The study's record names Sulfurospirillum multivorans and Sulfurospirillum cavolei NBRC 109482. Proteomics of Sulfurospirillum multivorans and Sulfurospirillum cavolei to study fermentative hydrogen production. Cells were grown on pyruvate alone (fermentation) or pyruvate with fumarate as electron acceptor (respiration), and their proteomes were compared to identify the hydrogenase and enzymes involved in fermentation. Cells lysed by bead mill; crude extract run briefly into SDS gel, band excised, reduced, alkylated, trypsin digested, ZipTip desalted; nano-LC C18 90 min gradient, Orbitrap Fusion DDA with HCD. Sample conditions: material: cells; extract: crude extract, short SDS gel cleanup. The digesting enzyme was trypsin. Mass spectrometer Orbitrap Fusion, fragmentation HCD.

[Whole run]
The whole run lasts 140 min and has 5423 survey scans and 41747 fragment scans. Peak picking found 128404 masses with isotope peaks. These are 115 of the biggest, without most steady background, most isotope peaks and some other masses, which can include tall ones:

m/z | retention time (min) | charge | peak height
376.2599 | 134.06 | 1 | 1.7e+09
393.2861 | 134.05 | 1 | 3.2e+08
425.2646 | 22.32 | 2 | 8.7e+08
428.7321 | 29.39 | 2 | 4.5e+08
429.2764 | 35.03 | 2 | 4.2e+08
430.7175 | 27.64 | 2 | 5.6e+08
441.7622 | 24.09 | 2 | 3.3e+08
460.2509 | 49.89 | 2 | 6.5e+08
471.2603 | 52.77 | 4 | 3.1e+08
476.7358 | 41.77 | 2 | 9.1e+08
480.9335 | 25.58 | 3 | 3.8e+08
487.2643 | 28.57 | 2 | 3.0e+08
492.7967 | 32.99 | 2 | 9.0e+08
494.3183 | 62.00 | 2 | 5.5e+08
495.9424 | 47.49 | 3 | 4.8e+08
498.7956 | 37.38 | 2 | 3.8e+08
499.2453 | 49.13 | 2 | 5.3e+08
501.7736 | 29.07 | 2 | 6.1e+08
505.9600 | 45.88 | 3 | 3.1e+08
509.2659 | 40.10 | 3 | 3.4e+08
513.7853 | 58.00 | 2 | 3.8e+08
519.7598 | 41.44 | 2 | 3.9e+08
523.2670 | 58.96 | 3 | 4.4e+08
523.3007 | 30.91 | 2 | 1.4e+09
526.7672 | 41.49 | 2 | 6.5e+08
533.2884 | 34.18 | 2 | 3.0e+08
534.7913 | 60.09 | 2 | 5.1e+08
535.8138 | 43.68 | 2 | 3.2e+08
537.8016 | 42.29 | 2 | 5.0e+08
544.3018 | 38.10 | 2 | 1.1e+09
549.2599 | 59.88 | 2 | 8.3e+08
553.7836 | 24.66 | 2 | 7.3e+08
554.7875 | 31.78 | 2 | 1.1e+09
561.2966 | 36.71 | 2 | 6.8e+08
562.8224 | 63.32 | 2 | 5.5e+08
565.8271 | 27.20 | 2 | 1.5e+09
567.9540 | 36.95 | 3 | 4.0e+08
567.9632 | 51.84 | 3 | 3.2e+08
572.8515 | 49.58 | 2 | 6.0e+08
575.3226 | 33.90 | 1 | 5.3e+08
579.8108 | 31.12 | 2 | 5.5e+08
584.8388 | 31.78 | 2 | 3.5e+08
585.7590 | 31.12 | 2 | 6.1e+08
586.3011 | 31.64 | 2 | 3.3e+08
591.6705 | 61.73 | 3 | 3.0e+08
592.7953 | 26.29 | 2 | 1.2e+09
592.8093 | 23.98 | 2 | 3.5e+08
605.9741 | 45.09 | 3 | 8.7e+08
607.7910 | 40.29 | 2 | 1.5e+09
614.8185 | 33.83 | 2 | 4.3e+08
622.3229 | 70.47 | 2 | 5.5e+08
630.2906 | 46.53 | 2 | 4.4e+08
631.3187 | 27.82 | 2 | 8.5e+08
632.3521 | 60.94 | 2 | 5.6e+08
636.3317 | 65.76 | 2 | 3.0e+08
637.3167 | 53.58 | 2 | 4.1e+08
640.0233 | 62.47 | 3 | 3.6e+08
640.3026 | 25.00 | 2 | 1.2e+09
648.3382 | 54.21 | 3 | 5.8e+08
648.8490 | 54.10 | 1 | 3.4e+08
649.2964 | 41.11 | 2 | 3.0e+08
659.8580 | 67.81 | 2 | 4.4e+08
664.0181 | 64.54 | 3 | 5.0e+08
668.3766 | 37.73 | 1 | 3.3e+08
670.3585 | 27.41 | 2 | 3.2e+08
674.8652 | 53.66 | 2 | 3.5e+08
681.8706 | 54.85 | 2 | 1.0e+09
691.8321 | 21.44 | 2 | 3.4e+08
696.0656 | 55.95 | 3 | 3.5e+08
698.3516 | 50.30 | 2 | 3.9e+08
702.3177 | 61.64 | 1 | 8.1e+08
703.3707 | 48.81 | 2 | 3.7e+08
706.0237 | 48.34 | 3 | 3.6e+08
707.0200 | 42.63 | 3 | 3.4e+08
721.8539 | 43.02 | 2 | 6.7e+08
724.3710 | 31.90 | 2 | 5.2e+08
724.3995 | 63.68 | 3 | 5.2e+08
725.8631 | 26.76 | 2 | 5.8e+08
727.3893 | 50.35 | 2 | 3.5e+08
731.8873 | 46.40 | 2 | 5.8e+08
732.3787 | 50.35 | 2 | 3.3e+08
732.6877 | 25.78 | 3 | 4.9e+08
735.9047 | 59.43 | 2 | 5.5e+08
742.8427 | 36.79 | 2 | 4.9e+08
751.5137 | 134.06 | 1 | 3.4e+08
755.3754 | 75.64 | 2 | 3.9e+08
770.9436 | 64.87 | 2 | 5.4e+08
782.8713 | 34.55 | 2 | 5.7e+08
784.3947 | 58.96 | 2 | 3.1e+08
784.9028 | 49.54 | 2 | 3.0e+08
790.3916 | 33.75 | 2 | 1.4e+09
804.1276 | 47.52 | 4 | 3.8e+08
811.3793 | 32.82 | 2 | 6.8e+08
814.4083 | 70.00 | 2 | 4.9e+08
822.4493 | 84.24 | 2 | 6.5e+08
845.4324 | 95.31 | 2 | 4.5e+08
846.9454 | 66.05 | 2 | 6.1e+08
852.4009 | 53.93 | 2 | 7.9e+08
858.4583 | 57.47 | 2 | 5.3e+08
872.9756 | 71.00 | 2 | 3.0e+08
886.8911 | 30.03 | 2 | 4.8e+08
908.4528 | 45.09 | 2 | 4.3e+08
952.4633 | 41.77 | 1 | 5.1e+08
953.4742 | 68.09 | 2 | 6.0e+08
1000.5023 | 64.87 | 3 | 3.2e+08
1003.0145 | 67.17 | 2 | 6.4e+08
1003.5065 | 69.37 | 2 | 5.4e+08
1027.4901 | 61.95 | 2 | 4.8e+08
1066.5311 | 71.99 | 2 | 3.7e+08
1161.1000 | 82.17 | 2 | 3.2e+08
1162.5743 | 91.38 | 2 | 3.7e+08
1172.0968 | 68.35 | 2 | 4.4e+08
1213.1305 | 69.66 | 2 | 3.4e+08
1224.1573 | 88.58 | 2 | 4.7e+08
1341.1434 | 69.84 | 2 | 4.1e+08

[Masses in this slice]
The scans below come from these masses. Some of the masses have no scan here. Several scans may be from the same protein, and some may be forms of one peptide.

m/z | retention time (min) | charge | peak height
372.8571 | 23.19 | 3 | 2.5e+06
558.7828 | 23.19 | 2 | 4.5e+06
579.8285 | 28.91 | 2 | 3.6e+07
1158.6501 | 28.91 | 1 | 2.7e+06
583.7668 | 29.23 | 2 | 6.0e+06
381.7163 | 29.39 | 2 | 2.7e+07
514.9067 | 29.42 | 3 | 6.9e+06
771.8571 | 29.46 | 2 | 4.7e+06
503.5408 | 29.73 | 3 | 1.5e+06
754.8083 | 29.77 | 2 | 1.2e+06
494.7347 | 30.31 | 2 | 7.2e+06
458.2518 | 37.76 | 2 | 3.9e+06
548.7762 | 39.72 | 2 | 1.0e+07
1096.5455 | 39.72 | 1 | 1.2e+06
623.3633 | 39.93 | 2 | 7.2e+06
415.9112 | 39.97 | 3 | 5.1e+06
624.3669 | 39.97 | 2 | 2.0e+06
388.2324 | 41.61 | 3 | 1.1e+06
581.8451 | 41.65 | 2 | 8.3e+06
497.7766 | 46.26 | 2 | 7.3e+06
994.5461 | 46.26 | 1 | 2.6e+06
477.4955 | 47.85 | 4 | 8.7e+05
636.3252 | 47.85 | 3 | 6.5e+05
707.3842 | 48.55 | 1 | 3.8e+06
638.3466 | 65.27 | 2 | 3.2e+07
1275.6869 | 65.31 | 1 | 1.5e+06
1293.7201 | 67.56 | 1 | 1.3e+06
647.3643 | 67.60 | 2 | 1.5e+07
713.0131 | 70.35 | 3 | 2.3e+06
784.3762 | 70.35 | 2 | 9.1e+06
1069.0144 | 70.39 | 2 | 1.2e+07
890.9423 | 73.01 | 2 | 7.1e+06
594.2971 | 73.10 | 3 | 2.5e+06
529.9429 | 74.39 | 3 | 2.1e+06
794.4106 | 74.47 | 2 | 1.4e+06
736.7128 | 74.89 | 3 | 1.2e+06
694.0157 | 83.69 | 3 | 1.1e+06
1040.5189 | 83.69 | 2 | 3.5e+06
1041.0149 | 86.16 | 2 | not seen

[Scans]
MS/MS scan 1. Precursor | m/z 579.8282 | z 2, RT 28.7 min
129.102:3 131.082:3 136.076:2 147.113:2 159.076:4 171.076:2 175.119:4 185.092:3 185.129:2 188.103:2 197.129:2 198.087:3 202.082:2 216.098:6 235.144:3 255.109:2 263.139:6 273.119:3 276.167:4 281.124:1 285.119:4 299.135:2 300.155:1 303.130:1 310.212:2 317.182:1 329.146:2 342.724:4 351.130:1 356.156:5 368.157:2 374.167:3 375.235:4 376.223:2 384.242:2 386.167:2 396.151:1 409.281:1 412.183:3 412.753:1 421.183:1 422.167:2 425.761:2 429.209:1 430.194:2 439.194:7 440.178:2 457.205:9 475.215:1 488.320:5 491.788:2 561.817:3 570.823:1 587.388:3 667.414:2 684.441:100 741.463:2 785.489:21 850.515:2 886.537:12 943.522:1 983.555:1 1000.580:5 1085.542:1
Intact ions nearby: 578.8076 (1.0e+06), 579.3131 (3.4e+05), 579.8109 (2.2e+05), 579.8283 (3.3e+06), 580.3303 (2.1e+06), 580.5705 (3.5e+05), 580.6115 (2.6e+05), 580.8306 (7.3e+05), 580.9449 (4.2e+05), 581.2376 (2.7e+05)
Call: ASNTTPVLVTR
Certainty: almost certain
Identified fragments: 131.08 (a2); 159.08 (b2); 175.12 (y1); 188.10 (int. NT-CO); 197.13 (int. PV); 198.09 (int. NT-H2O); 202.08 (int. SN); 216.10 (int. NT); 255.11 (b3-H2O); 273.12 (b3); 276.17 (y2); 285.12 (int. SNT-H2O); 300.16 (int. TTP); 303.13 (int. SNT); 310.21 (int. PVL); 342.72 (y6 2+); 356.16 (b4-H2O); 374.17 (b4); 375.24 (y3); 384.24 (y7-H2O 2+); 409.28 (int. PVLV); 457.21 (b5-H2O); 475.22 (b5); 488.32 (y4); 491.79 (y9-H2O 2+); 570.82 (prec-H2O 2+); 587.39 (y5); 667.41 (y6-NH3); 684.44 (y6); 785.49 (y7); 886.54 (y8); 983.56 (y9-NH3); 1000.58 (y9)

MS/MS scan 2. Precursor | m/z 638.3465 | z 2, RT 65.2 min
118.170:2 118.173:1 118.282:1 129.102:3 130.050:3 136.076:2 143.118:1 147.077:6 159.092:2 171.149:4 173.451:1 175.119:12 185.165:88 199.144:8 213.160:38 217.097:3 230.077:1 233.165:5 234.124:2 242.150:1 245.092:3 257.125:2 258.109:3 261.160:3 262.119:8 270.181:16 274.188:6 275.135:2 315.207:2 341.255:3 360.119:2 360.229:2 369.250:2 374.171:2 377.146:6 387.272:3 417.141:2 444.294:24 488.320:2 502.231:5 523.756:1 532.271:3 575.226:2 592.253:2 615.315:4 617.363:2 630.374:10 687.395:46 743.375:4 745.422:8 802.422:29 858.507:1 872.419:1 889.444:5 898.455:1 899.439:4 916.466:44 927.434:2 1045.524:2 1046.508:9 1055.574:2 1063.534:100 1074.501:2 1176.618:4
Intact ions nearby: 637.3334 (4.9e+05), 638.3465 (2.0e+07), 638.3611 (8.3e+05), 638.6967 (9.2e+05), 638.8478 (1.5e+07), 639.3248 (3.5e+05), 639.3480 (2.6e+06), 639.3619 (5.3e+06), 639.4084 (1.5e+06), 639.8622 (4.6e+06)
Call: VIFNDGWGLVR
Certainty: almost certain
Identified fragments: 159.09 (imm(W)); 175.12 (y1); 185.17 (a2); 213.16 (b2); 230.08 (int. ND); 233.17 (int. IF-CO); 234.12 (int. FN-CO); 261.16 (int. IF); 262.12 (int. FN); 270.18 (int. GLV); 274.19 (y2); 360.23 (b3); 377.15 (int. FND); 387.27 (y3); 444.29 (y4); 523.76 (y9-NH3 2+); 532.27 (y9 2+); 630.37 (y5); 687.40 (y6); 802.42 (y7); 898.46 (y8-H2O); 899.44 (y8-NH3); 916.47 (y8); 1045.52 (y9-H2O); 1046.51 (y9-NH3); 1063.53 (y9); 1176.62 (y10)

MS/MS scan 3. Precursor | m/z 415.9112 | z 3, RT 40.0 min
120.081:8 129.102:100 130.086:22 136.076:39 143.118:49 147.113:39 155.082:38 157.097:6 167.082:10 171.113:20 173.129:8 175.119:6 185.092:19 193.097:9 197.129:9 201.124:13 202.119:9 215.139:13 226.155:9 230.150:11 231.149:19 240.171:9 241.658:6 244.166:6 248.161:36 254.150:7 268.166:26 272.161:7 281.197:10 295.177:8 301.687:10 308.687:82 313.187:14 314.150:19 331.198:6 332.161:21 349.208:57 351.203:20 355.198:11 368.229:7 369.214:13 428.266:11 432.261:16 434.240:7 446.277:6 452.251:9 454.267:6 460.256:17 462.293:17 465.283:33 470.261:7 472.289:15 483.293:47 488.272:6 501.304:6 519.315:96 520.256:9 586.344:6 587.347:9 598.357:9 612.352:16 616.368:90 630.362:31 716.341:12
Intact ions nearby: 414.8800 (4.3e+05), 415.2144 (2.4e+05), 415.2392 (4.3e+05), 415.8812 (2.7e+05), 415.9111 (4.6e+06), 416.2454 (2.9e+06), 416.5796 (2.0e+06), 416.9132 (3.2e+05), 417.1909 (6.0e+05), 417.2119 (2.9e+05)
Call: GLKPSFPGITTK
Certainty: almost certain
Identified fragments: 120.08 (imm(F)); 129.10 (y1-H2O); 130.09 (y1-NH3); 143.12 (a2); 147.11 (y1); 155.08 (int. PG); 157.10 (int. PS-CO); 167.08 (int. PS-H2O); 171.11 (b2); 185.09 (int. PS); 197.13 (int. IT-H2O); 215.14 (int. IT); 226.16 (int. KP); 230.15 (y2-H2O); 248.16 (y2); 254.15 (int. GIT-H2O); 268.17 (int. PGI); 272.16 (int. GIT); 281.20 (b3-H2O); 295.18 (int. KPS-H2O); 308.69 (y6 2+); 313.19 (int. KPS); 314.15 (int. PSF-H2O); 331.20 (y3-H2O); 332.16 (int. PSF); 349.21 (y3); 369.21 (int. PGIT); 460.26 (int. KPSF); 462.29 (y4); 465.28 (b5-H2O); 470.26 (int. PGITT); 483.29 (b5); 501.30 (y5-H2O); 519.32 (y5); 586.34 (y11-NH3 2+); 598.36 (y6-H2O); 612.35 (b6-H2O); 616.37 (y6); 630.36 (b6)

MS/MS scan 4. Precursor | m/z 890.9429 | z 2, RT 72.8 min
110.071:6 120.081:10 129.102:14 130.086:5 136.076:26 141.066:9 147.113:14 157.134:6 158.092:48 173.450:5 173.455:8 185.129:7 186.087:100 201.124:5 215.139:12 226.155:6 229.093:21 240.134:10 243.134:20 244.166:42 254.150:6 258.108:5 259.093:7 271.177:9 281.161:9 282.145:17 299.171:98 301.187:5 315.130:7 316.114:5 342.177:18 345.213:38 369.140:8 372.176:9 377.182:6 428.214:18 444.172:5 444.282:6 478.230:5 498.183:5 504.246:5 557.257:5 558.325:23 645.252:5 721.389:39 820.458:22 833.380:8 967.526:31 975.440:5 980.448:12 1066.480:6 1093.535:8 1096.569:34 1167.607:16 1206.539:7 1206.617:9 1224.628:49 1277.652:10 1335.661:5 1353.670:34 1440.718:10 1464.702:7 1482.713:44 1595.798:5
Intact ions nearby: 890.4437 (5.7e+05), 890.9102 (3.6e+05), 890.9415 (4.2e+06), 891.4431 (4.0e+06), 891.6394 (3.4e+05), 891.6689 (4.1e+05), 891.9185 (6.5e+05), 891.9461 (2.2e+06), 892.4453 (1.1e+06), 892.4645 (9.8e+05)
Call: NAIEEGAEFVYNVTPK
Certainty: almost certain
Identified fragments: 120.08 (imm(F)); 129.10 (y1-H2O); 130.09 (y1-NH3); 136.08 (imm(Y)); 147.11 (y1); 157.13 (int. AI-CO); 158.09 (a2); 185.13 (int. AI); 186.09 (b2); 201.12 (int. VT); 215.14 (int. IE-CO); 226.16 (y2-H2O); 243.13 (int. IE); 244.17 (y2); 258.11 (int. EGA); 259.09 (int. EE); 271.18 (a3); 281.16 (b3-H2O); 282.15 (b3-NH3); 299.17 (b3); 316.11 (int. EEG); 345.21 (y3); 372.18 (int. IEE); 377.18 (int. VYN); 428.21 (b4); 444.28 (y4); 478.23 (int. YNVT); 557.26 (b5); 558.33 (y5); 721.39 (y6); 820.46 (y7); 967.53 (y8); 1096.57 (y9); 1167.61 (y10); 1206.54 (b11-NH3); 1206.62 (y11-H2O); 1224.63 (y11); 1335.66 (y12-H2O); 1353.67 (y12); 1464.70 (y13-H2O); 1482.71 (y13); 1595.80 (y14)

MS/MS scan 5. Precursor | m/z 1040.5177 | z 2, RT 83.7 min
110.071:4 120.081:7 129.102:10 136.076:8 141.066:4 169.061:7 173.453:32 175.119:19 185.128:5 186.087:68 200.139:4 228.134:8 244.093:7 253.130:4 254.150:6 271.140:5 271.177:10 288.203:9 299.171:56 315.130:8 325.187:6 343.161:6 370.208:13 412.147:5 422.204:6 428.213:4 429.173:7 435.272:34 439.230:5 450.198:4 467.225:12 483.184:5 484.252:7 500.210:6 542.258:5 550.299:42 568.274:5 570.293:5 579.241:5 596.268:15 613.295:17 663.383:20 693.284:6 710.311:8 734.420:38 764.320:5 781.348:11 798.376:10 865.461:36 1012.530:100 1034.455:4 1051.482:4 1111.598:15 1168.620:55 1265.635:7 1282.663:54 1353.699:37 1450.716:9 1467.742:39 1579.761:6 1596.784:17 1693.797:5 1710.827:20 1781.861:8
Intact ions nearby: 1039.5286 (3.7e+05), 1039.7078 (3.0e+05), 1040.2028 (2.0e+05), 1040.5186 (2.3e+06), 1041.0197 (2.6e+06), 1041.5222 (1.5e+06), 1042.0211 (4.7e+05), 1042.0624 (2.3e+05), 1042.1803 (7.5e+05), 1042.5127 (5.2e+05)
Call: ANIANENANGVFMAIDFLR
Certainty: almost certain
Identified fragments: 120.08 (imm(F)); 169.06 (b2-NH3); 175.12 (y1); 185.13 (int. IA); 186.09 (b2); 200.14 (int. NI-CO); 228.13 (int. NI); 244.09 (int. NE); 271.14 (int. NGV); 271.18 (a3); 288.20 (y2); 299.17 (b3); 315.13 (int. ANE); 370.21 (b4); 428.21 (int. IANE); 429.17 (int. ANEN); 435.27 (y3); 467.23 (b5-NH3); 484.25 (b5); 550.30 (y4); 596.27 (b6-NH3); 613.30 (b6); 663.38 (y5); 710.31 (b7-NH3); 734.42 (y6); 781.35 (b8-NH3); 798.38 (b8); 865.46 (y7); 1012.53 (y8); 1051.48 (b11-NH3); 1111.60 (y9); 1168.62 (y10); 1265.64 (y11-NH3); 1282.66 (y11); 1353.70 (y12); 1450.72 (y13-NH3); 1467.74 (y13); 1579.76 (y14-NH3); 1596.78 (y14); 1693.80 (y15-NH3); 1710.83 (y15); 1781.86 (y16)

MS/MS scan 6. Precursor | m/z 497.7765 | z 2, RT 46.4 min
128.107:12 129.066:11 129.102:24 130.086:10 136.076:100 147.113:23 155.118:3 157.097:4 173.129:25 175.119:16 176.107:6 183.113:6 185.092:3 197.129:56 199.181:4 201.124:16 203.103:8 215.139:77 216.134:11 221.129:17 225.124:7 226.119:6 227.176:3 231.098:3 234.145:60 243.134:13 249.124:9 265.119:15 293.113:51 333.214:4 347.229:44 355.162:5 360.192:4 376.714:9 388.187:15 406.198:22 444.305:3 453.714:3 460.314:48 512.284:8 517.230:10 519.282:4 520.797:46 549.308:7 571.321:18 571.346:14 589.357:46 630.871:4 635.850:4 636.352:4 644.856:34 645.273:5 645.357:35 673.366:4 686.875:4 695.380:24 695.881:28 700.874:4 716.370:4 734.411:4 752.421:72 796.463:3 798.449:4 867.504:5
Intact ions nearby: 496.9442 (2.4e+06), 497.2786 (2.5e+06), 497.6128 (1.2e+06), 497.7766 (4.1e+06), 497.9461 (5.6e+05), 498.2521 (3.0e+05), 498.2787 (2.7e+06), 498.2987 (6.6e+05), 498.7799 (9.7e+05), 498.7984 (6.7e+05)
Call: EIYEILSK
Certainty: almost certain
Identified fragments: 129.10 (y1-H2O); 130.09 (y1-NH3); 136.08 (imm(Y)); 147.11 (y1); 173.13 (int. LS-CO); 183.11 (int. LS-H2O); 199.18 (int. IL-CO); 201.12 (int. LS); 215.14 (a2); 216.13 (y2-H2O); 225.12 (b2-H2O); 227.18 (int. IL); 234.15 (y2); 243.13 (b2); 265.12 (int. YE-CO); 293.11 (int. YE); 347.23 (y3); 376.71 (y6 2+); 388.19 (b3-H2O); 406.20 (b3); 460.31 (y4); 517.23 (b4-H2O); 519.28 (int. IYEI); 571.35 (y5-H2O); 589.36 (y5); 734.41 (y6-H2O); 752.42 (y6)

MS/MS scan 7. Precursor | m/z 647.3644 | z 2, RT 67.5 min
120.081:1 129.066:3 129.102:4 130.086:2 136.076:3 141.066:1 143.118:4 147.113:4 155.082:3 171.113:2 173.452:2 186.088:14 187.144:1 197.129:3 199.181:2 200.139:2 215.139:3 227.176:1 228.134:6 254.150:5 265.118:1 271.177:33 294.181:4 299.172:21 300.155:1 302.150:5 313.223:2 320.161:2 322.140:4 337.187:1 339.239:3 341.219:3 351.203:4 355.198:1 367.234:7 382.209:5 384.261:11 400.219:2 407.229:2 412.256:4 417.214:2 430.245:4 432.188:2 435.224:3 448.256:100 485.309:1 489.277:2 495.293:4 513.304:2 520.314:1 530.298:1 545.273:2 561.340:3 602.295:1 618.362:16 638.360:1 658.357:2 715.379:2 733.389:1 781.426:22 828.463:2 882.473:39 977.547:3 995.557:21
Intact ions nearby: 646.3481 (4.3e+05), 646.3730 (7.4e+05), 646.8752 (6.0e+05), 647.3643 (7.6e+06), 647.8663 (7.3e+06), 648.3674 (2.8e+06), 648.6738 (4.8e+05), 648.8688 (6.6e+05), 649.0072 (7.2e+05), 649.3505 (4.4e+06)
Call: AGGLLTYGIPGFK
Certainty: almost certain
Identified fragments: 120.08 (imm(F)); 129.07 (b2); 129.10 (y1-H2O); 130.09 (y1-NH3); 136.08 (imm(Y)); 143.12 (int. GL-CO); 147.11 (y1); 155.08 (int. PG); 171.11 (int. GL); 186.09 (b3); 187.14 (int. LT-CO); 197.13 (int. LT-H2O); 199.18 (int. LL-CO); 215.14 (int. LT); 227.18 (int. LL); 228.13 (int. GGL); 265.12 (int. TY); 271.18 (a4); 294.18 (y2); 299.17 (b4); 302.15 (int. PGF); 322.14 (int. TYG); 341.22 (int. GGLL); 351.20 (y3); 384.26 (a5); 412.26 (b5); 430.25 (y4-H2O); 435.22 (int. LTYG); 448.26 (y4); 485.31 (a6); 489.28 (y9-H2O 2+); 495.29 (b6-H2O); 513.30 (b6); 561.34 (y5); 618.36 (y6); 638.36 (prec-H2O 2+); 658.36 (b7-H2O); 715.38 (b8-H2O); 733.39 (b8); 781.43 (y7); 828.46 (b9-H2O); 882.47 (y8); 977.55 (y9-H2O); 995.56 (y9)

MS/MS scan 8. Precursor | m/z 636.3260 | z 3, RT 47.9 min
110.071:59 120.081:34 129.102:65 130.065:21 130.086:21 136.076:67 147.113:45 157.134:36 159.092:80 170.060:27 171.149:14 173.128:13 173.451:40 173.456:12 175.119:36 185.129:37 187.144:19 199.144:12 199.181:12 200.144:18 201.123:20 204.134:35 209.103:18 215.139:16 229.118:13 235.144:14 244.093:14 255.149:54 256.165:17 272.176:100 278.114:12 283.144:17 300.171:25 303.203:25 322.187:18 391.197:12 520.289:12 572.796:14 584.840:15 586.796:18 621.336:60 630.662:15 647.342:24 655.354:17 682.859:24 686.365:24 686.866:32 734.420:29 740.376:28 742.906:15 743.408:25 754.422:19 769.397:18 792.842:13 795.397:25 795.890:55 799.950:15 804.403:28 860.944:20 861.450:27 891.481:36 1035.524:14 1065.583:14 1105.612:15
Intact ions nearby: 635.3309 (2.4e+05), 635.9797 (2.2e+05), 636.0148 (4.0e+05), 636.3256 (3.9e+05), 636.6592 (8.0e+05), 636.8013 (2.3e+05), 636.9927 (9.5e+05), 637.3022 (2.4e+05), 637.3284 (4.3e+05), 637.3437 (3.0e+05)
Call: WLQDAGMTLHVNTHVGK
Certainty: almost certain
Identified fragments: 110.07 (imm(H)); 129.10 (y1-H2O); 130.09 (y1-NH3); 147.11 (y1); 159.09 (imm(W)); 204.13 (y2); 244.09 (int. DAG); 272.18 (a2); 300.17 (b2); 303.20 (y3); 647.34 (y12 2+); 655.35 (y6); 682.86 (y13 2+); 740.38 (y14 2+); 754.42 (y7); 795.40 (y15-H2O 2+); 795.89 (y15-NH3 2+); 804.40 (y15 2+); 860.94 (y16 2+); 861.45 (y16 2+ iso1); 891.48 (y8); 1105.61 (y10)

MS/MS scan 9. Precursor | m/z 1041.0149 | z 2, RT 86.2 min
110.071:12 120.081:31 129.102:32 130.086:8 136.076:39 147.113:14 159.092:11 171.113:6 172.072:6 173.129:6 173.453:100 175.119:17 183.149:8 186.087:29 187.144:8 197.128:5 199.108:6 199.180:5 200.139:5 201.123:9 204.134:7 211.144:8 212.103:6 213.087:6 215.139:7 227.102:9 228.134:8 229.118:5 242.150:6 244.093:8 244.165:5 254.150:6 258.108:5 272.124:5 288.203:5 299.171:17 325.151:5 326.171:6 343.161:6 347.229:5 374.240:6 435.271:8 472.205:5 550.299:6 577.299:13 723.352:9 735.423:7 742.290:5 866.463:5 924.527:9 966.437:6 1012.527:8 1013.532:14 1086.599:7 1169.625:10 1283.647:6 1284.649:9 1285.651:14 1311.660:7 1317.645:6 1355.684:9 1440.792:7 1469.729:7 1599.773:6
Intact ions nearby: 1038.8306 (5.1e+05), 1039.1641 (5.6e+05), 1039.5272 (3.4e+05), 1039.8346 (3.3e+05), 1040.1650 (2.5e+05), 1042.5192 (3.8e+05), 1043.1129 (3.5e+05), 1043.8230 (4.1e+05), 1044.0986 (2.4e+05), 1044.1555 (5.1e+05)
Against scan 5, this peptide measures about 0.99 Da heavier. The peaks in common include scan 5's b2, b3, y1, y2, y3, y4 and y8. Shifted by that mass: scan 5's y11 to 1283.65.
Call: ANIANENAN[Deamidated]GVFMAIDFLR
Certainty: more likely than not
Identified fragments: 120.08 (imm(F)); 175.12 (y1); 186.09 (b2); 288.20 (y2); 299.17 (b3); 435.27 (y3); 550.30 (y4); 1012.53 (y8); 1283.65 (y11); 1284.65 (y11 iso1)

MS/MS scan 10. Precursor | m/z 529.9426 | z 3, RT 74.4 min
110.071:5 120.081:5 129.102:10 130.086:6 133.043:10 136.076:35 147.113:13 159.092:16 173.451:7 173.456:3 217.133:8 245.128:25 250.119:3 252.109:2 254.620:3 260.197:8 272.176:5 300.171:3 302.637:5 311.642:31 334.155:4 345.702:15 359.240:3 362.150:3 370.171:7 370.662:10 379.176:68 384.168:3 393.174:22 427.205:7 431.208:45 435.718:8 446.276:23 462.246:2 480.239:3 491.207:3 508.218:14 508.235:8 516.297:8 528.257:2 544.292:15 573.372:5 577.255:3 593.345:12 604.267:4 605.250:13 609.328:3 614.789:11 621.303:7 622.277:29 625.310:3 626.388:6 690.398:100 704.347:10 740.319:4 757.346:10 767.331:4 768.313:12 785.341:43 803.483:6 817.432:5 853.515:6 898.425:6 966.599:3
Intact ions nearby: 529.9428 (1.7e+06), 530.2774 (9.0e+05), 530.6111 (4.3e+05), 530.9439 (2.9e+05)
Call: C[Carbamidomethyl]PLHNYIPFWLK
Certainty: almost certain
Identified fragments: 110.07 (imm(H)); 120.08 (imm(F)); 129.10 (y1-H2O); 130.09 (y1-NH3); 133.04 (a1); 136.08 (imm(Y)); 147.11 (y1); 159.09 (imm(W)); 217.13 (int. PF-CO); 245.13 (int. PF); 252.11 (int. HN); 254.62 (b4 2+); 260.20 (y2); 272.18 (int. WL-CO); 300.17 (int. WL); 302.64 (b5-H2O 2+); 311.64 (b5 2+); 334.16 (int. FW); 345.70 (y5 2+); 384.17 (b6-H2O 2+); 393.17 (b6 2+); 431.21 (int. PFW); 446.28 (y3); 462.25 (int. PLHN); 480.24 (a4); 508.24 (b4); 528.26 (int. LHNY); 544.29 (int. IPFW); 593.35 (y4); 604.27 (b5-H2O); 605.25 (b5-NH3); 609.33 (y9 2+); 622.28 (b5); 625.31 (int. PLHNY); 690.40 (y5); 757.35 (a6); 767.33 (b6-H2O); 768.31 (b6-NH3); 785.34 (b6); 803.48 (y6); 898.43 (b7)
Likely co-fragmented peptide: KVVADLLNLLGGSC[Carbamidomethyl]K [z=3] - 508.22 (y5); 621.30 (y6); 626.39 (b6); 853.52 (b8); 966.60 (b9)

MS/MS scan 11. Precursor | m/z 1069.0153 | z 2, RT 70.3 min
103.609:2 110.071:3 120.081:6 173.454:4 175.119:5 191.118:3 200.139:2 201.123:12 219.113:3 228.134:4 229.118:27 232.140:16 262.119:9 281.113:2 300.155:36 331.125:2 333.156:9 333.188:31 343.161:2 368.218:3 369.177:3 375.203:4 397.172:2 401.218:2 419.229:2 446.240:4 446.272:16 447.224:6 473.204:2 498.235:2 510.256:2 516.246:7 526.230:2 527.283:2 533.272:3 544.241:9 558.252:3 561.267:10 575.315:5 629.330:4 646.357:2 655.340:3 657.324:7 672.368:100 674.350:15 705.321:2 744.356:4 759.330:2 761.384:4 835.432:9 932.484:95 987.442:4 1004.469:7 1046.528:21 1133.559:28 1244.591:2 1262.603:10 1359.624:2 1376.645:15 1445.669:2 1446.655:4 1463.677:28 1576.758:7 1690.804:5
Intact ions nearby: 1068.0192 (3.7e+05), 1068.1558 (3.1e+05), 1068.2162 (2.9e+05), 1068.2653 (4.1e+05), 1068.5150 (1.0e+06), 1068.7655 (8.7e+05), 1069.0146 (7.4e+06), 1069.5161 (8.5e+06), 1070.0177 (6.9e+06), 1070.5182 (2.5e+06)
Call: DLAFNLSNESNPYPEITGR
Certainty: almost certain
Identified fragments: 120.08 (imm(F)); 175.12 (y1); 191.12 (int. AF-CO); 200.14 (int. NL-CO); 201.12 (a2); 219.11 (int. AF); 228.13 (int. NL); 229.12 (b2); 232.14 (y2); 262.12 (int. FN); 300.16 (b3); 331.13 (int. SNE); 333.16 (int. AFN); 333.19 (y3); 375.20 (int. FNL); 419.23 (a4); 446.24 (int. LAFN); 446.27 (y4); 447.22 (b4); 533.27 (a5); 544.24 (b5-NH3); 561.27 (b5); 575.32 (y5); 646.36 (a6); 655.34 (y6-NH3); 657.32 (b6-NH3); 672.37 (y6); 674.35 (b6); 744.36 (b7-NH3); 761.38 (b7); 835.43 (y7); 932.48 (y8); 987.44 (b9-NH3); 1004.47 (b9); 1046.53 (y9); 1133.56 (y10); 1244.59 (y11-H2O); 1262.60 (y11); 1359.62 (y12-NH3); 1376.65 (y12); 1445.67 (y13-H2O); 1446.66 (y13-NH3); 1463.68 (y13); 1576.76 (y14); 1690.80 (y15)

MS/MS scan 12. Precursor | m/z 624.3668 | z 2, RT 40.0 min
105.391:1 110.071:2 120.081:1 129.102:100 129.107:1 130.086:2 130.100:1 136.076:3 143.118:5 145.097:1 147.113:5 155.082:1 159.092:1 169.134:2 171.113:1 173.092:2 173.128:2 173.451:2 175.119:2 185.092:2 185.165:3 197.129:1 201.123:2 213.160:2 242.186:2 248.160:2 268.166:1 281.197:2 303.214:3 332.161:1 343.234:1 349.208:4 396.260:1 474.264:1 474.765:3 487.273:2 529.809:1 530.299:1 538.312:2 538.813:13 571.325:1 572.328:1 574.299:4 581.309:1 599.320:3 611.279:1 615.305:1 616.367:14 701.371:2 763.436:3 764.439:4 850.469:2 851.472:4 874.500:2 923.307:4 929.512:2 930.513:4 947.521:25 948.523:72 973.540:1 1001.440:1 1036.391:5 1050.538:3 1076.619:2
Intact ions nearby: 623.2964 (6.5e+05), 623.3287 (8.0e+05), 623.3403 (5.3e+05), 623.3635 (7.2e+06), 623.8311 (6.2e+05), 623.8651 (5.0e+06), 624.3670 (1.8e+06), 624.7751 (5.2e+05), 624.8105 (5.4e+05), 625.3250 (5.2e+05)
Call: GLKPSFPGITTK as its M+2 isotope
Certainty: almost certain
Identified fragments: 120.08 (imm(F)); 129.10 (y1-H2O); 130.09 (y1-NH3); 143.12 (a2); 147.11 (y1); 171.11 (b2); 248.16 (y2); 268.17 (int. PGI); 281.20 (b3-H2O); 332.16 (int. PSF); 349.21 (y3); 396.26 (b4); 474.26 (y9 2+); 474.77 (y9 2+ iso1); 538.31 (y10 2+); 538.81 (y10 2+ iso1); 599.32 (int. PSFPGI); 616.37 (y6); 763.44 (y7); 764.44 (y7 iso1); 850.47 (y8); 851.47 (y8 iso1); 929.51 (y9-H2O); 930.51 (y9-H2O iso1); 947.52 (y9); 948.52 (y9 iso1)

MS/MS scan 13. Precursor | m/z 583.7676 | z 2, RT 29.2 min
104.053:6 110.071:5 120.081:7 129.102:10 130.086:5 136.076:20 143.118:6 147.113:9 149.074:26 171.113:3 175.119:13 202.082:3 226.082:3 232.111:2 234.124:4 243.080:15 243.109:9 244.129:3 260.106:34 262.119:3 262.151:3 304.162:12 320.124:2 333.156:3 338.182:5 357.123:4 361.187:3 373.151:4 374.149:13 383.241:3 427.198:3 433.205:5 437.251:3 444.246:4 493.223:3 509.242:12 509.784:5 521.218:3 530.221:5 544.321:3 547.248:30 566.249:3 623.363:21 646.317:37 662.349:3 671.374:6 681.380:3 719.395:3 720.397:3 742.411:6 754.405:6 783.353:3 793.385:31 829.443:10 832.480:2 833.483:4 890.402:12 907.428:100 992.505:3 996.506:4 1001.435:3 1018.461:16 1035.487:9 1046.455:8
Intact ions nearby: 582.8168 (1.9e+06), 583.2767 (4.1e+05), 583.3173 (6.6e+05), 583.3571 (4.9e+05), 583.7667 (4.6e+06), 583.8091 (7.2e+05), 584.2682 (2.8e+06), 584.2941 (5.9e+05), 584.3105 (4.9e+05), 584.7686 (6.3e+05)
Call: MQNFVNEER
Certainty: almost certain
Identified fragments: 104.05 (imm(M)); 120.08 (imm(F)); 175.12 (y1); 232.11 (a2); 234.12 (int. NF-CO); 243.08 (b2-NH3); 243.11 (int. QN); 260.11 (b2); 262.12 (int. NF); 304.16 (y2); 357.12 (b3-NH3); 361.19 (int. NFV); 374.15 (b3); 433.21 (y3); 493.22 (a4); 509.24 (y8-H2O 2+); 521.22 (b4); 530.22 (y4-NH3); 547.25 (y4); 646.32 (y5); 793.39 (y6); 890.40 (y7-NH3); 907.43 (y7); 1018.46 (y8-NH3); 1035.49 (y8)

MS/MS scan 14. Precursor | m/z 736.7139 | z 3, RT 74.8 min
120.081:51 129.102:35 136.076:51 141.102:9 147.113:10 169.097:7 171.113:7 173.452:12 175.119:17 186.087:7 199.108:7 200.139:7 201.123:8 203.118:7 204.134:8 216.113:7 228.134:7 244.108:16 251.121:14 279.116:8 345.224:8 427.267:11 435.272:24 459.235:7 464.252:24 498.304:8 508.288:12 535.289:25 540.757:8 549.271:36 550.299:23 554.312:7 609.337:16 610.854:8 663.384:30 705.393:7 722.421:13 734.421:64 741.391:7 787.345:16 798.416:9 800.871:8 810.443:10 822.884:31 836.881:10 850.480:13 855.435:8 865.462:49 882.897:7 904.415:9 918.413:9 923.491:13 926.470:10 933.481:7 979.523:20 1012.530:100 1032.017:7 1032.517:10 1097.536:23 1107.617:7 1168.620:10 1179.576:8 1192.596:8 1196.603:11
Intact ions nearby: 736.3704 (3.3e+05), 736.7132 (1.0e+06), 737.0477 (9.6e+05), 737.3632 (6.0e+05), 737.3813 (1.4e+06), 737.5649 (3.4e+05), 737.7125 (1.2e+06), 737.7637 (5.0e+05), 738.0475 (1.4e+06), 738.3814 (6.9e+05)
Compared with scan 5, the neutral mass is about 128.10 Da heavier. The peaks in common include scan 5's y1, y3, y4, y5, y6, y7, y8 and y10. Shifted by that mass: that scan's b3 to 427.27 (b4 here), b4 to 498.30 (b5 here), b6 to 741.39 (b7 here), b8 to 926.47 (b9 here).
Call: KANIANENANGVFMAIDFLR
Certainty: almost certain
Identified fragments: 120.08 (imm(F)); 175.12 (y1); 186.09 (int. AN); 200.14 (b2); 228.13 (int. NI); 251.12 (int. FM-CO); 279.12 (int. FM); 427.27 (b4); 435.27 (y3); 498.30 (b5); 540.76 (b11-NH3 2+); 549.27 (b11 2+); 550.30 (y4); 663.38 (y5); 734.42 (y6); 741.39 (b7); 855.44 (b8); 865.46 (y7); 926.47 (b9); 1012.53 (y8); 1097.54 (b11); 1168.62 (y10); 1179.58 (b12-NH3); 1196.60 (b12)

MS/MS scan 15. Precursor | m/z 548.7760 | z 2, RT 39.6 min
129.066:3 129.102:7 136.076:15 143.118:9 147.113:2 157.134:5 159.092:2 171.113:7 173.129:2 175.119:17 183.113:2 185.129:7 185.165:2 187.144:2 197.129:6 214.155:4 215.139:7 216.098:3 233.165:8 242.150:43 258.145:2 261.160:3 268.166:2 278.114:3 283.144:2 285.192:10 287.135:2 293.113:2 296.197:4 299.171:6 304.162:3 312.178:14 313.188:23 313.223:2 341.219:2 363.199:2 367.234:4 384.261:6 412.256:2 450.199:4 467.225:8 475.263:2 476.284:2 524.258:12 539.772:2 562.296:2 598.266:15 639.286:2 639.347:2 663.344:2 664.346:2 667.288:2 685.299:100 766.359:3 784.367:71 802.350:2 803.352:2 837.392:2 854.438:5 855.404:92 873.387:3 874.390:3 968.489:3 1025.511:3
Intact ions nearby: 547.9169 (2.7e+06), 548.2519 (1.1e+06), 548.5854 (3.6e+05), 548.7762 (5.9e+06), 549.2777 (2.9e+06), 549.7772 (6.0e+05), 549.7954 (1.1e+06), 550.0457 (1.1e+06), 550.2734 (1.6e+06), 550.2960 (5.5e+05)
Call: AGIAVSMYER
Certainty: almost certain
Identified fragments: 129.07 (b2); 136.08 (imm(Y)); 143.12 (int. GI-CO); 157.13 (int. IA-CO); 171.11 (int. GI); 175.12 (y1); 185.13 (int. IA); 214.16 (a3); 242.15 (b3); 258.15 (int. AVS); 285.19 (a4); 287.14 (y2-NH3); 293.11 (int. YE); 304.16 (y2); 313.19 (b4); 341.22 (int. GIAV); 384.26 (a5); 412.26 (b5); 450.20 (y3-NH3); 467.23 (y3); 539.77 (prec-H2O 2+); 598.27 (y4); 667.29 (y5-H2O); 685.30 (y5); 766.36 (y6-H2O); 784.37 (y6); 837.39 (y7-H2O); 855.40 (y7); 968.49 (y8); 1025.51 (y9)

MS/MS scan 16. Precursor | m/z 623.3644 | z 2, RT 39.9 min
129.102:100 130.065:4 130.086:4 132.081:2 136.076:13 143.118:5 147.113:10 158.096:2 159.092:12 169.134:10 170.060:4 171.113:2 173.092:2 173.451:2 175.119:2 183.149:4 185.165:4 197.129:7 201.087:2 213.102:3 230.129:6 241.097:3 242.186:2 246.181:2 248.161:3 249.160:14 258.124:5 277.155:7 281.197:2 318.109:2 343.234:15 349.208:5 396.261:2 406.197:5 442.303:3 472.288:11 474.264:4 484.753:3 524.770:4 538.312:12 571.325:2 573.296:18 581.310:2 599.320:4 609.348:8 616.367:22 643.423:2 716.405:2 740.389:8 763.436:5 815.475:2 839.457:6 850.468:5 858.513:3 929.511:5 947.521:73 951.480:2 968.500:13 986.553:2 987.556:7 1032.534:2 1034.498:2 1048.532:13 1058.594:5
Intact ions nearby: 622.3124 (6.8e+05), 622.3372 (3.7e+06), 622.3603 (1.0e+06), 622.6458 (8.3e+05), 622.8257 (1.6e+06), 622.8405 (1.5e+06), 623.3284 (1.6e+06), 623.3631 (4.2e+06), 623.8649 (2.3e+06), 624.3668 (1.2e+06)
The same neutral mass as scan 3, in a different charge state and at about the same time. Recurring here: that scan's b2, y1, y2, y3 and y6.
Call: GLKPSFPGITTK
Certainty: almost certain
Identified fragments: 129.10 (y1-H2O); 130.09 (y1-NH3); 143.12 (a2); 147.11 (y1); 171.11 (b2); 248.16 (y2); 281.20 (b3-H2O); 349.21 (y3); 396.26 (b4); 474.26 (y9 2+); 538.31 (y10 2+); 599.32 (int. PSFPGI); 616.37 (y6); 763.44 (y7); 850.47 (y8); 929.51 (y9-H2O); 947.52 (y9); 1058.59 (y10-NH3)

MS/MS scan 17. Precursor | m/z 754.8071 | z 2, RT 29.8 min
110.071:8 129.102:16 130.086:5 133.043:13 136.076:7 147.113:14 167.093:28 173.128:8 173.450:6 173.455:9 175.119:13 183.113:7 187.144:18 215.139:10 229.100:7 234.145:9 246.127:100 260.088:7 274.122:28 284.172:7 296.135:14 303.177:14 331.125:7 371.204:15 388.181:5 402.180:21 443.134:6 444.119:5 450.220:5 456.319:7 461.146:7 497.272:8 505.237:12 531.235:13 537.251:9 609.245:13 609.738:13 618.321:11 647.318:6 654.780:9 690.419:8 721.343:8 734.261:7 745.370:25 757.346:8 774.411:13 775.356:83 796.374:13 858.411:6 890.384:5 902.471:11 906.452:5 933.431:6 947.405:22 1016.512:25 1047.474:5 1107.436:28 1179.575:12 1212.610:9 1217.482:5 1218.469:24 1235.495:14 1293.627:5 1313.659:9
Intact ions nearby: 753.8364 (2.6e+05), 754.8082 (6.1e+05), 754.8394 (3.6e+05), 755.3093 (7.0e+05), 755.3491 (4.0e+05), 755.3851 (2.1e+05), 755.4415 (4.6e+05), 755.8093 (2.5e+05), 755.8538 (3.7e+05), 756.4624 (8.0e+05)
Call: C[Carbamidomethyl]IQC[Carbamidomethyl]GDPFC[Carbamidomethyl]HSK
Certainty: almost certain
Identified fragments: 110.07 (imm(H)); 129.10 (y1-H2O); 130.09 (y1-NH3); 133.04 (a1); 147.11 (y1); 234.15 (y2); 246.13 (a2); 274.12 (b2); 371.20 (y3); 388.18 (y6 2+); 402.18 (b3); 461.15 (int. QC[Carbamidomethyl]GD); 531.24 (y4); 609.25 (y10-H2O 2+); 609.74 (y10-NH3 2+); 734.26 (b6); 757.35 (y6-H2O); 775.36 (y6); 890.38 (y7); 947.41 (y8); 1107.44 (y9); 1217.48 (y10-H2O); 1218.47 (y10-NH3); 1235.50 (y10)

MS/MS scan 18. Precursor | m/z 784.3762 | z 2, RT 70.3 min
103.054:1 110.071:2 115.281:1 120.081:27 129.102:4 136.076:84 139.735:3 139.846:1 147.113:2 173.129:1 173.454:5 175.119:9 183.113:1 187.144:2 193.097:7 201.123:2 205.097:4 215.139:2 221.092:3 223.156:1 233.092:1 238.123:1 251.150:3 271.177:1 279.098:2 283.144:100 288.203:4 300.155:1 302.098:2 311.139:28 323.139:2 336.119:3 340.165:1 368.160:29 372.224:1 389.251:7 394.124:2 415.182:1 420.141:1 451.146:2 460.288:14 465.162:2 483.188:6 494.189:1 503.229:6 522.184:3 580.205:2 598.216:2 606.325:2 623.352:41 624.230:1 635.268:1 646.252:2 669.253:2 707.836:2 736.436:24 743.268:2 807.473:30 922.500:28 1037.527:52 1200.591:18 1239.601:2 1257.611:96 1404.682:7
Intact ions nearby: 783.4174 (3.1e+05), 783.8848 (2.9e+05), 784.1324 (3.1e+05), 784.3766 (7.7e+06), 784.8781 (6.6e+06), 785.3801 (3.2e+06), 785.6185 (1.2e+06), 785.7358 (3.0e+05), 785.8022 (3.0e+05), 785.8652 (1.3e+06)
Call: YFGYDDAIYATLR
Certainty: almost certain
Identified fragments: 120.08 (imm(F)); 136.08 (imm(Y)); 175.12 (y1); 187.14 (int. TL-CO); 193.10 (int. GY-CO); 205.10 (int. FG); 215.14 (int. TL); 221.09 (int. GY); 271.18 (y2-NH3); 279.10 (int. YD); 283.14 (a2); 288.20 (y2); 300.16 (int. DAI); 302.10 (int. DDA); 311.14 (b2); 336.12 (int. GYD); 340.17 (a3); 368.16 (b3); 372.22 (y3-NH3); 389.25 (y3); 394.12 (int. YDD); 415.18 (int. DDAI); 451.15 (int. GYDD); 460.29 (y4); 465.16 (int. YDDA); 483.19 (int. FGYD); 606.33 (y5-NH3); 623.35 (y5); 646.25 (b5); 736.44 (y6); 743.27 (b6-H2O); 807.47 (y7); 922.50 (y8); 1037.53 (y9); 1200.59 (y10); 1239.60 (y11-H2O); 1257.61 (y11); 1404.68 (y12)

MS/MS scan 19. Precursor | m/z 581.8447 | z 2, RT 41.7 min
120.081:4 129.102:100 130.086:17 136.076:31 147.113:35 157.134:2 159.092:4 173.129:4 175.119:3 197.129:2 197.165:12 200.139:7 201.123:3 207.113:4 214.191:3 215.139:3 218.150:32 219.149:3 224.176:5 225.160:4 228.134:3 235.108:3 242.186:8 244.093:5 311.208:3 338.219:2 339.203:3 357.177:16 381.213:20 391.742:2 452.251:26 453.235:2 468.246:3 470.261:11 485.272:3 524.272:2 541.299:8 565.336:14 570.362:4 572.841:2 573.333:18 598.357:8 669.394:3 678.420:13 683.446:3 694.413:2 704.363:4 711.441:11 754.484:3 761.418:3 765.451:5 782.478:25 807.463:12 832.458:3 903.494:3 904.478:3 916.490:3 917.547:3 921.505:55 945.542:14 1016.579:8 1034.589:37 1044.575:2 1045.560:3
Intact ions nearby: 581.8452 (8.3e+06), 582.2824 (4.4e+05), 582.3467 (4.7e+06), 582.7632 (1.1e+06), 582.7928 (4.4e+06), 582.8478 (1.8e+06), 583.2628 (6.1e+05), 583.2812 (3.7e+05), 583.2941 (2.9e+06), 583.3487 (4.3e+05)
Call: KLNELIAYAK
Certainty: almost certain
Identified fragments: 129.10 (y1-H2O); 130.09 (y1-NH3); 136.08 (imm(Y)); 147.11 (y1); 200.14 (y2-H2O); 201.12 (y2-NH3); 207.11 (int. AY-CO); 214.19 (a2); 218.15 (y2); 224.18 (b2-H2O); 225.16 (b2-NH3); 228.13 (int. LN); 235.11 (int. AY); 242.19 (b2); 244.09 (int. NE); 338.22 (b3-H2O); 339.20 (b3-NH3); 357.18 (int. LNE); 381.21 (y3); 391.74 (b7 2+); 452.25 (y4); 468.25 (b4-NH3); 470.26 (int. LNEL); 485.27 (b4); 565.34 (y5); 570.36 (a5); 572.84 (prec-H2O 2+); 573.33 (prec-NH3 2+); 598.36 (b5); 678.42 (y6); 683.45 (a6); 694.41 (b6-NH3); 711.44 (b6); 754.48 (a7); 765.45 (b7-NH3); 782.48 (b7); 807.46 (y7); 903.49 (y8-H2O); 904.48 (y8-NH3); 917.55 (a8); 921.51 (y8); 945.54 (b8); 1016.58 (b9); 1034.59 (y9)

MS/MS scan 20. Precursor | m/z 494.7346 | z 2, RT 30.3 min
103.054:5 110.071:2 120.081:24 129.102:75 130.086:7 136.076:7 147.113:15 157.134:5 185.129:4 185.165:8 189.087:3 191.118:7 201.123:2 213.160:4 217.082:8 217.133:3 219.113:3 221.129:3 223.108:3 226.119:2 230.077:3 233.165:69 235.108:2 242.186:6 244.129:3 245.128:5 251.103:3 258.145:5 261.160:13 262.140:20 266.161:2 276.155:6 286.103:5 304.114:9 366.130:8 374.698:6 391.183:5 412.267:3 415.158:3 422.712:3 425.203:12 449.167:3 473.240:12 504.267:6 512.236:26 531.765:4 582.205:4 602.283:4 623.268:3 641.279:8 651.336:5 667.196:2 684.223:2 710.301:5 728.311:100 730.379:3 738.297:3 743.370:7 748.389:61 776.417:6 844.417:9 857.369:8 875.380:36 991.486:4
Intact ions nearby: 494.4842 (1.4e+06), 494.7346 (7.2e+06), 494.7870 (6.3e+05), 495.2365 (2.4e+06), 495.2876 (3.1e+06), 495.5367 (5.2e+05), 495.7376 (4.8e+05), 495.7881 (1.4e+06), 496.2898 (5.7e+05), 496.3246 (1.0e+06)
Call: LFSESYDK
Certainty: almost certain
Identified fragments: 120.08 (imm(F)); 129.10 (y1-H2O); 130.09 (y1-NH3); 136.08 (imm(Y)); 147.11 (y1); 189.09 (int. SE-CO); 217.08 (int. SE); 223.11 (int. SY-CO); 233.17 (a2); 235.11 (int. FS); 244.13 (y2-H2O); 251.10 (int. SY); 261.16 (b2); 262.14 (y2); 286.10 (int. SES-H2O); 304.11 (int. SES); 366.13 (int. SYD); 425.20 (y3); 512.24 (y4); 623.27 (y5-H2O); 641.28 (y5); 710.30 (y6-H2O); 728.31 (y6); 857.37 (y7-H2O); 875.38 (y7)
Likely co-fragmented peptide: LKPFLDEK [z=2] - 242.19 (b2); 276.16 (y2); 391.18 (y3); 504.27 (y4); 651.34 (y5); 748.39 (y6)

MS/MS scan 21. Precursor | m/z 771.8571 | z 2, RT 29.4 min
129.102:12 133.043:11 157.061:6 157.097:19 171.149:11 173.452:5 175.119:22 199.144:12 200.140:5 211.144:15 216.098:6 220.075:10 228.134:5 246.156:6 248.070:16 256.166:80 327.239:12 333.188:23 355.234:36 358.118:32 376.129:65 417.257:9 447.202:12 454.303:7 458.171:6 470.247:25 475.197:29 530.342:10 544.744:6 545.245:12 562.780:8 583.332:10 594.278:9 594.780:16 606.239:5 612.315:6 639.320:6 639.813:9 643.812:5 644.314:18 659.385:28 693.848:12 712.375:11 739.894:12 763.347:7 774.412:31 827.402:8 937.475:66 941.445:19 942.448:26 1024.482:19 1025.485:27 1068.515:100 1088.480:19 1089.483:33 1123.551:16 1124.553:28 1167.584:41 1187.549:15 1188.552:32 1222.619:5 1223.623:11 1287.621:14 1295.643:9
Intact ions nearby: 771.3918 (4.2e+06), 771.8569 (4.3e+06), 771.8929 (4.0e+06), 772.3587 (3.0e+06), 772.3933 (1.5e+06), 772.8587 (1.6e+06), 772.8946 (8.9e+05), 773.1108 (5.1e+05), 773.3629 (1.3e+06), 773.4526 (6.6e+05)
Call: C[Carbamidomethyl]SQVMYDEINKR
Certainty: almost certain
Identified fragments: 133.04 (a1); 175.12 (y1); 200.14 (int. QV-CO); 216.10 (int. SQ); 220.08 (a2); 228.13 (int. QV); 248.07 (b2); 358.12 (b3-H2O); 376.13 (b3); 417.26 (y3); 447.20 (a4); 458.17 (b4-NH3); 475.20 (b4); 530.34 (y4); 606.24 (b5); 639.32 (y10-H2O 2+); 639.81 (y10-NH3 2+); 659.39 (y5); 763.35 (prec-NH3 2+); 774.41 (y6); 937.48 (y7); 1068.52 (y8); 1167.58 (y9); 1295.64 (y10)
Likely co-fragmented peptide: GVVVVM[Oxidation]NDEIHSAR [z=2] - 157.10 (b2); 246.16 (y2); 256.17 (b3); 333.19 (y3); 355.23 (b4); 454.30 (b5); 470.25 (y4); 583.33 (y5); 712.38 (y6); 827.40 (y7); 941.45 (y8); 1088.48 (y9); 1187.55 (y10)

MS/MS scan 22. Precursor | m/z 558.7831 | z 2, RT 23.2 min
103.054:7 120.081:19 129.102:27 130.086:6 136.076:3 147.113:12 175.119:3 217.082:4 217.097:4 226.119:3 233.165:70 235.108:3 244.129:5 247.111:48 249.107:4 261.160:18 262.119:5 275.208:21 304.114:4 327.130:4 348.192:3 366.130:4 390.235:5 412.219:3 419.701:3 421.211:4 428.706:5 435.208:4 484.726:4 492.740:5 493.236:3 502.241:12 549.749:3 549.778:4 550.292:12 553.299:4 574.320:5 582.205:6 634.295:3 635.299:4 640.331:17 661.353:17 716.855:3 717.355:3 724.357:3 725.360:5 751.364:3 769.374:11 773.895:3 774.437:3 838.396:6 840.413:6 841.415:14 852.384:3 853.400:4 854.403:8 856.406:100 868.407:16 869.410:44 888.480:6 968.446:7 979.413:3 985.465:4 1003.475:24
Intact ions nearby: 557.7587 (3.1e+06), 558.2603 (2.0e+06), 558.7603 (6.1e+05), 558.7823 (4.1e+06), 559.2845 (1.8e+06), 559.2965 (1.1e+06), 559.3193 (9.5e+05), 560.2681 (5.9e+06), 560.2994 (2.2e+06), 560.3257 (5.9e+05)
Against scan 20, the neutral mass is about 128.10 Da heavier. The peaks in common include scan 20's b2 and y1. Moved by the same mass: scan 20's y2 to 390.24 (y3 here), y3 to 553.30 (y4 here), y4 to 640.33 (y5 here), y5 to 769.37 (y6 here), y6 to 856.41 (y7 here).
Call: LFSESYDKK
Certainty: almost certain
Identified fragments: 120.08 (imm(F)); 129.10 (y1-H2O); 130.09 (y1-NH3); 136.08 (imm(Y)); 147.11 (y1); 217.08 (int. SE); 217.10 (int. FS-H2O); 233.17 (a2); 235.11 (int. FS); 244.13 (int. DK); 261.16 (b2); 275.21 (y2); 304.11 (int. SES); 348.19 (b3); 366.13 (int. SYD); 390.24 (y3); 419.70 (y7-H2O 2+); 428.71 (y7 2+); 493.24 (y8-H2O 2+); 502.24 (y8 2+); 549.78 (prec-H2O 2+); 553.30 (y4); 640.33 (y5); 751.36 (y6-H2O); 769.37 (y6); 838.40 (y7-H2O); 856.41 (y7); 985.47 (y8-H2O); 1003.48 (y8)

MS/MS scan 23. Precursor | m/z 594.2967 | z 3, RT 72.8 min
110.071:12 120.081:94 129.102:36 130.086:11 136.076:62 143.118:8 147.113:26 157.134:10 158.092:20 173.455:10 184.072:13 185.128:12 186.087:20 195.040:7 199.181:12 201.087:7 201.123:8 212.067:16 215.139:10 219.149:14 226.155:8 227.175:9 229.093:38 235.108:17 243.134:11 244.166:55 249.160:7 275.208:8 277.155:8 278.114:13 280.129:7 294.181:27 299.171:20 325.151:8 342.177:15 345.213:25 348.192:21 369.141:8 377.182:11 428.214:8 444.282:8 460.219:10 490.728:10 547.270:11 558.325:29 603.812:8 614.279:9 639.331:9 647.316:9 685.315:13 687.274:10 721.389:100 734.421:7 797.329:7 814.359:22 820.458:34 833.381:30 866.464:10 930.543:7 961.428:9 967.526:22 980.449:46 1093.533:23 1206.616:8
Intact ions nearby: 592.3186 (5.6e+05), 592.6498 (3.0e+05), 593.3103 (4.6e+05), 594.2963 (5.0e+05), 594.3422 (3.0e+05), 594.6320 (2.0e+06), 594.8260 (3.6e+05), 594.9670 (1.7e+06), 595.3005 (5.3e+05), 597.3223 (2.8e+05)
The same neutral mass as scan 4, at another charge and at about the same time. Shared peaks include that scan's y1, y2, y3, y4, y5, y6, y7 and y8.
Call: NAIEEGAEFVYNVTPK
Certainty: almost certain
Identified fragments: 120.08 (imm(F)); 129.10 (y1-H2O); 130.09 (y1-NH3); 136.08 (imm(Y)); 147.11 (y1); 157.13 (int. AI-CO); 158.09 (a2); 185.13 (int. AI); 186.09 (b2); 201.09 (int. AE); 201.12 (int. VT); 215.14 (int. IE-CO); 226.16 (y2-H2O); 243.13 (int. IE); 244.17 (y2); 278.11 (int. YN); 299.17 (b3); 345.21 (y3); 377.18 (int. VYN); 428.21 (b4); 444.28 (y4); 558.33 (y5); 603.81 (y11-H2O 2+); 614.28 (b6); 685.32 (b7); 721.39 (y6); 797.33 (b8-NH3); 814.36 (b8); 820.46 (y7); 961.43 (b9); 967.53 (y8); 1206.62 (y11-H2O)
Likely co-fragmented peptide: NNLYALLFGEHTDFK [z=3] - 229.09 (b2); 294.18 (y2); 342.18 (b3); 647.32 (y5); 833.38 (y7); 980.45 (y8); 1093.53 (y9)

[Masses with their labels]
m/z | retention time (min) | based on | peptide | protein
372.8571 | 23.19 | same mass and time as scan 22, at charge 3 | LFSESYDKK | gltD
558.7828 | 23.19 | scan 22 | LFSESYDKK | gltD
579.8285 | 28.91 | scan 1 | ASNTTPVLVTR | Phosphomannomutase / phosphoglucomutase (A0AA86DYX0)
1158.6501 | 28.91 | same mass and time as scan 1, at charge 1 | ASNTTPVLVTR | Phosphomannomutase / phosphoglucomutase (A0AA86DYX0)
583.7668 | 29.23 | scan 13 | MQNFVNEER | gltD
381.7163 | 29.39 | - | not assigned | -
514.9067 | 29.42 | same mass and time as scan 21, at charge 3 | C[Carbamidomethyl]SQVMYDEINKR | Phosphomannomutase / phosphoglucomutase (A0AA86DYX0)
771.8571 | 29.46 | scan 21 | C[Carbamidomethyl]SQVMYDEINKR | Phosphomannomutase / phosphoglucomutase (A0AA86DYX0)
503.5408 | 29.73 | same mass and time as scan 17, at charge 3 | C[Carbamidomethyl]IQC[Carbamidomethyl]GDPFC[Carbamidomethyl]HSK | gltD
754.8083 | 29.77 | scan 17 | C[Carbamidomethyl]IQC[Carbamidomethyl]GDPFC[Carbamidomethyl]HSK | gltD
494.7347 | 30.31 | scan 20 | LFSESYDK | gltD
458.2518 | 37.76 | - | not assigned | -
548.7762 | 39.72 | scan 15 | AGIAVSMYER | gltD
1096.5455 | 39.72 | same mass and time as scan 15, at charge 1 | AGIAVSMYER | gltD
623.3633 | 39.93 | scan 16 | GLKPSFPGITTK | gltD
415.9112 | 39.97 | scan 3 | GLKPSFPGITTK | gltD
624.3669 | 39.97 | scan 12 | GLKPSFPGITTK as its M+2 isotope | gltD
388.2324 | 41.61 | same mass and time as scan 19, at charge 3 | KLNELIAYAK | Phosphomannomutase / phosphoglucomutase (A0AA86DYX0)
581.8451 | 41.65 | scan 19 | KLNELIAYAK | Phosphomannomutase / phosphoglucomutase (A0AA86DYX0)
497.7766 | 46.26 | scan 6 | EIYEILSK | gltD
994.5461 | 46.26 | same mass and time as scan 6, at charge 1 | EIYEILSK | gltD
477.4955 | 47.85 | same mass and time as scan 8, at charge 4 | WLQDAGMTLHVNTHVGK | gltD
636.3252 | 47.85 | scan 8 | WLQDAGMTLHVNTHVGK | gltD
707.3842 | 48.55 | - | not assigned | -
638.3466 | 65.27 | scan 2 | VIFNDGWGLVR | Phosphomannomutase / phosphoglucomutase (A0AA86DYX0)
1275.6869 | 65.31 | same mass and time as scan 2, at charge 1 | VIFNDGWGLVR | Phosphomannomutase / phosphoglucomutase (A0AA86DYX0)
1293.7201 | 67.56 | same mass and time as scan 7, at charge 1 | AGGLLTYGIPGFK | gltD
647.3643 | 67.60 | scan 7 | AGGLLTYGIPGFK | gltD
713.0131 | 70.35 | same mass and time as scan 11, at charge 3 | DLAFNLSNESNPYPEITGR | gltD
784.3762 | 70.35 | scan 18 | YFGYDDAIYATLR | Phosphomannomutase / phosphoglucomutase (A0AA86DYX0)
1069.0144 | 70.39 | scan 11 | DLAFNLSNESNPYPEITGR | gltD
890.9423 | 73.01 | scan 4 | NAIEEGAEFVYNVTPK | gltD
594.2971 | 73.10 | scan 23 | NAIEEGAEFVYNVTPK | gltD
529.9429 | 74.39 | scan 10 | C[Carbamidomethyl]PLHNYIPFWLK | gltD
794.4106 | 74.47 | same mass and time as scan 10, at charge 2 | C[Carbamidomethyl]PLHNYIPFWLK | gltD
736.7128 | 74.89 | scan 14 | KANIANENANGVFMAIDFLR | gltD
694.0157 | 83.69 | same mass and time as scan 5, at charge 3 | ANIANENANGVFMAIDFLR | gltD
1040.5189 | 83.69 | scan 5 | ANIANENANGVFMAIDFLR | gltD
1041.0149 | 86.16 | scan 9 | ANIANENAN[Deamidated]GVFMAIDFLR (uncertain) | gltD, if the peptide is right

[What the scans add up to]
- Scans 1, 2, 18, 19 and 21: 5 peptides of Phosphomannomutase / phosphoglucomutase (SMUL_2488, A0AA86DYX0). These scans cover residues 278-289, 327-339, 407-428 and 443-452 of its 456 residues.
- Scans 3, 4, 5, 6, 7, 8, 10, 11, 12, 13, 14, 15, 16, 17, 20, 22 and 23: 14 peptides of Glutamate synthase [NADPH] small chain (gltD, A0AA86AK23). These scans cover residues 1-9, 26-33, 43-66, 74-92, 130-141, 163-172, 176-188, 200-216, 241-260, 266-274 and 326-341 of its 460 residues. Scan 9 may belong here too.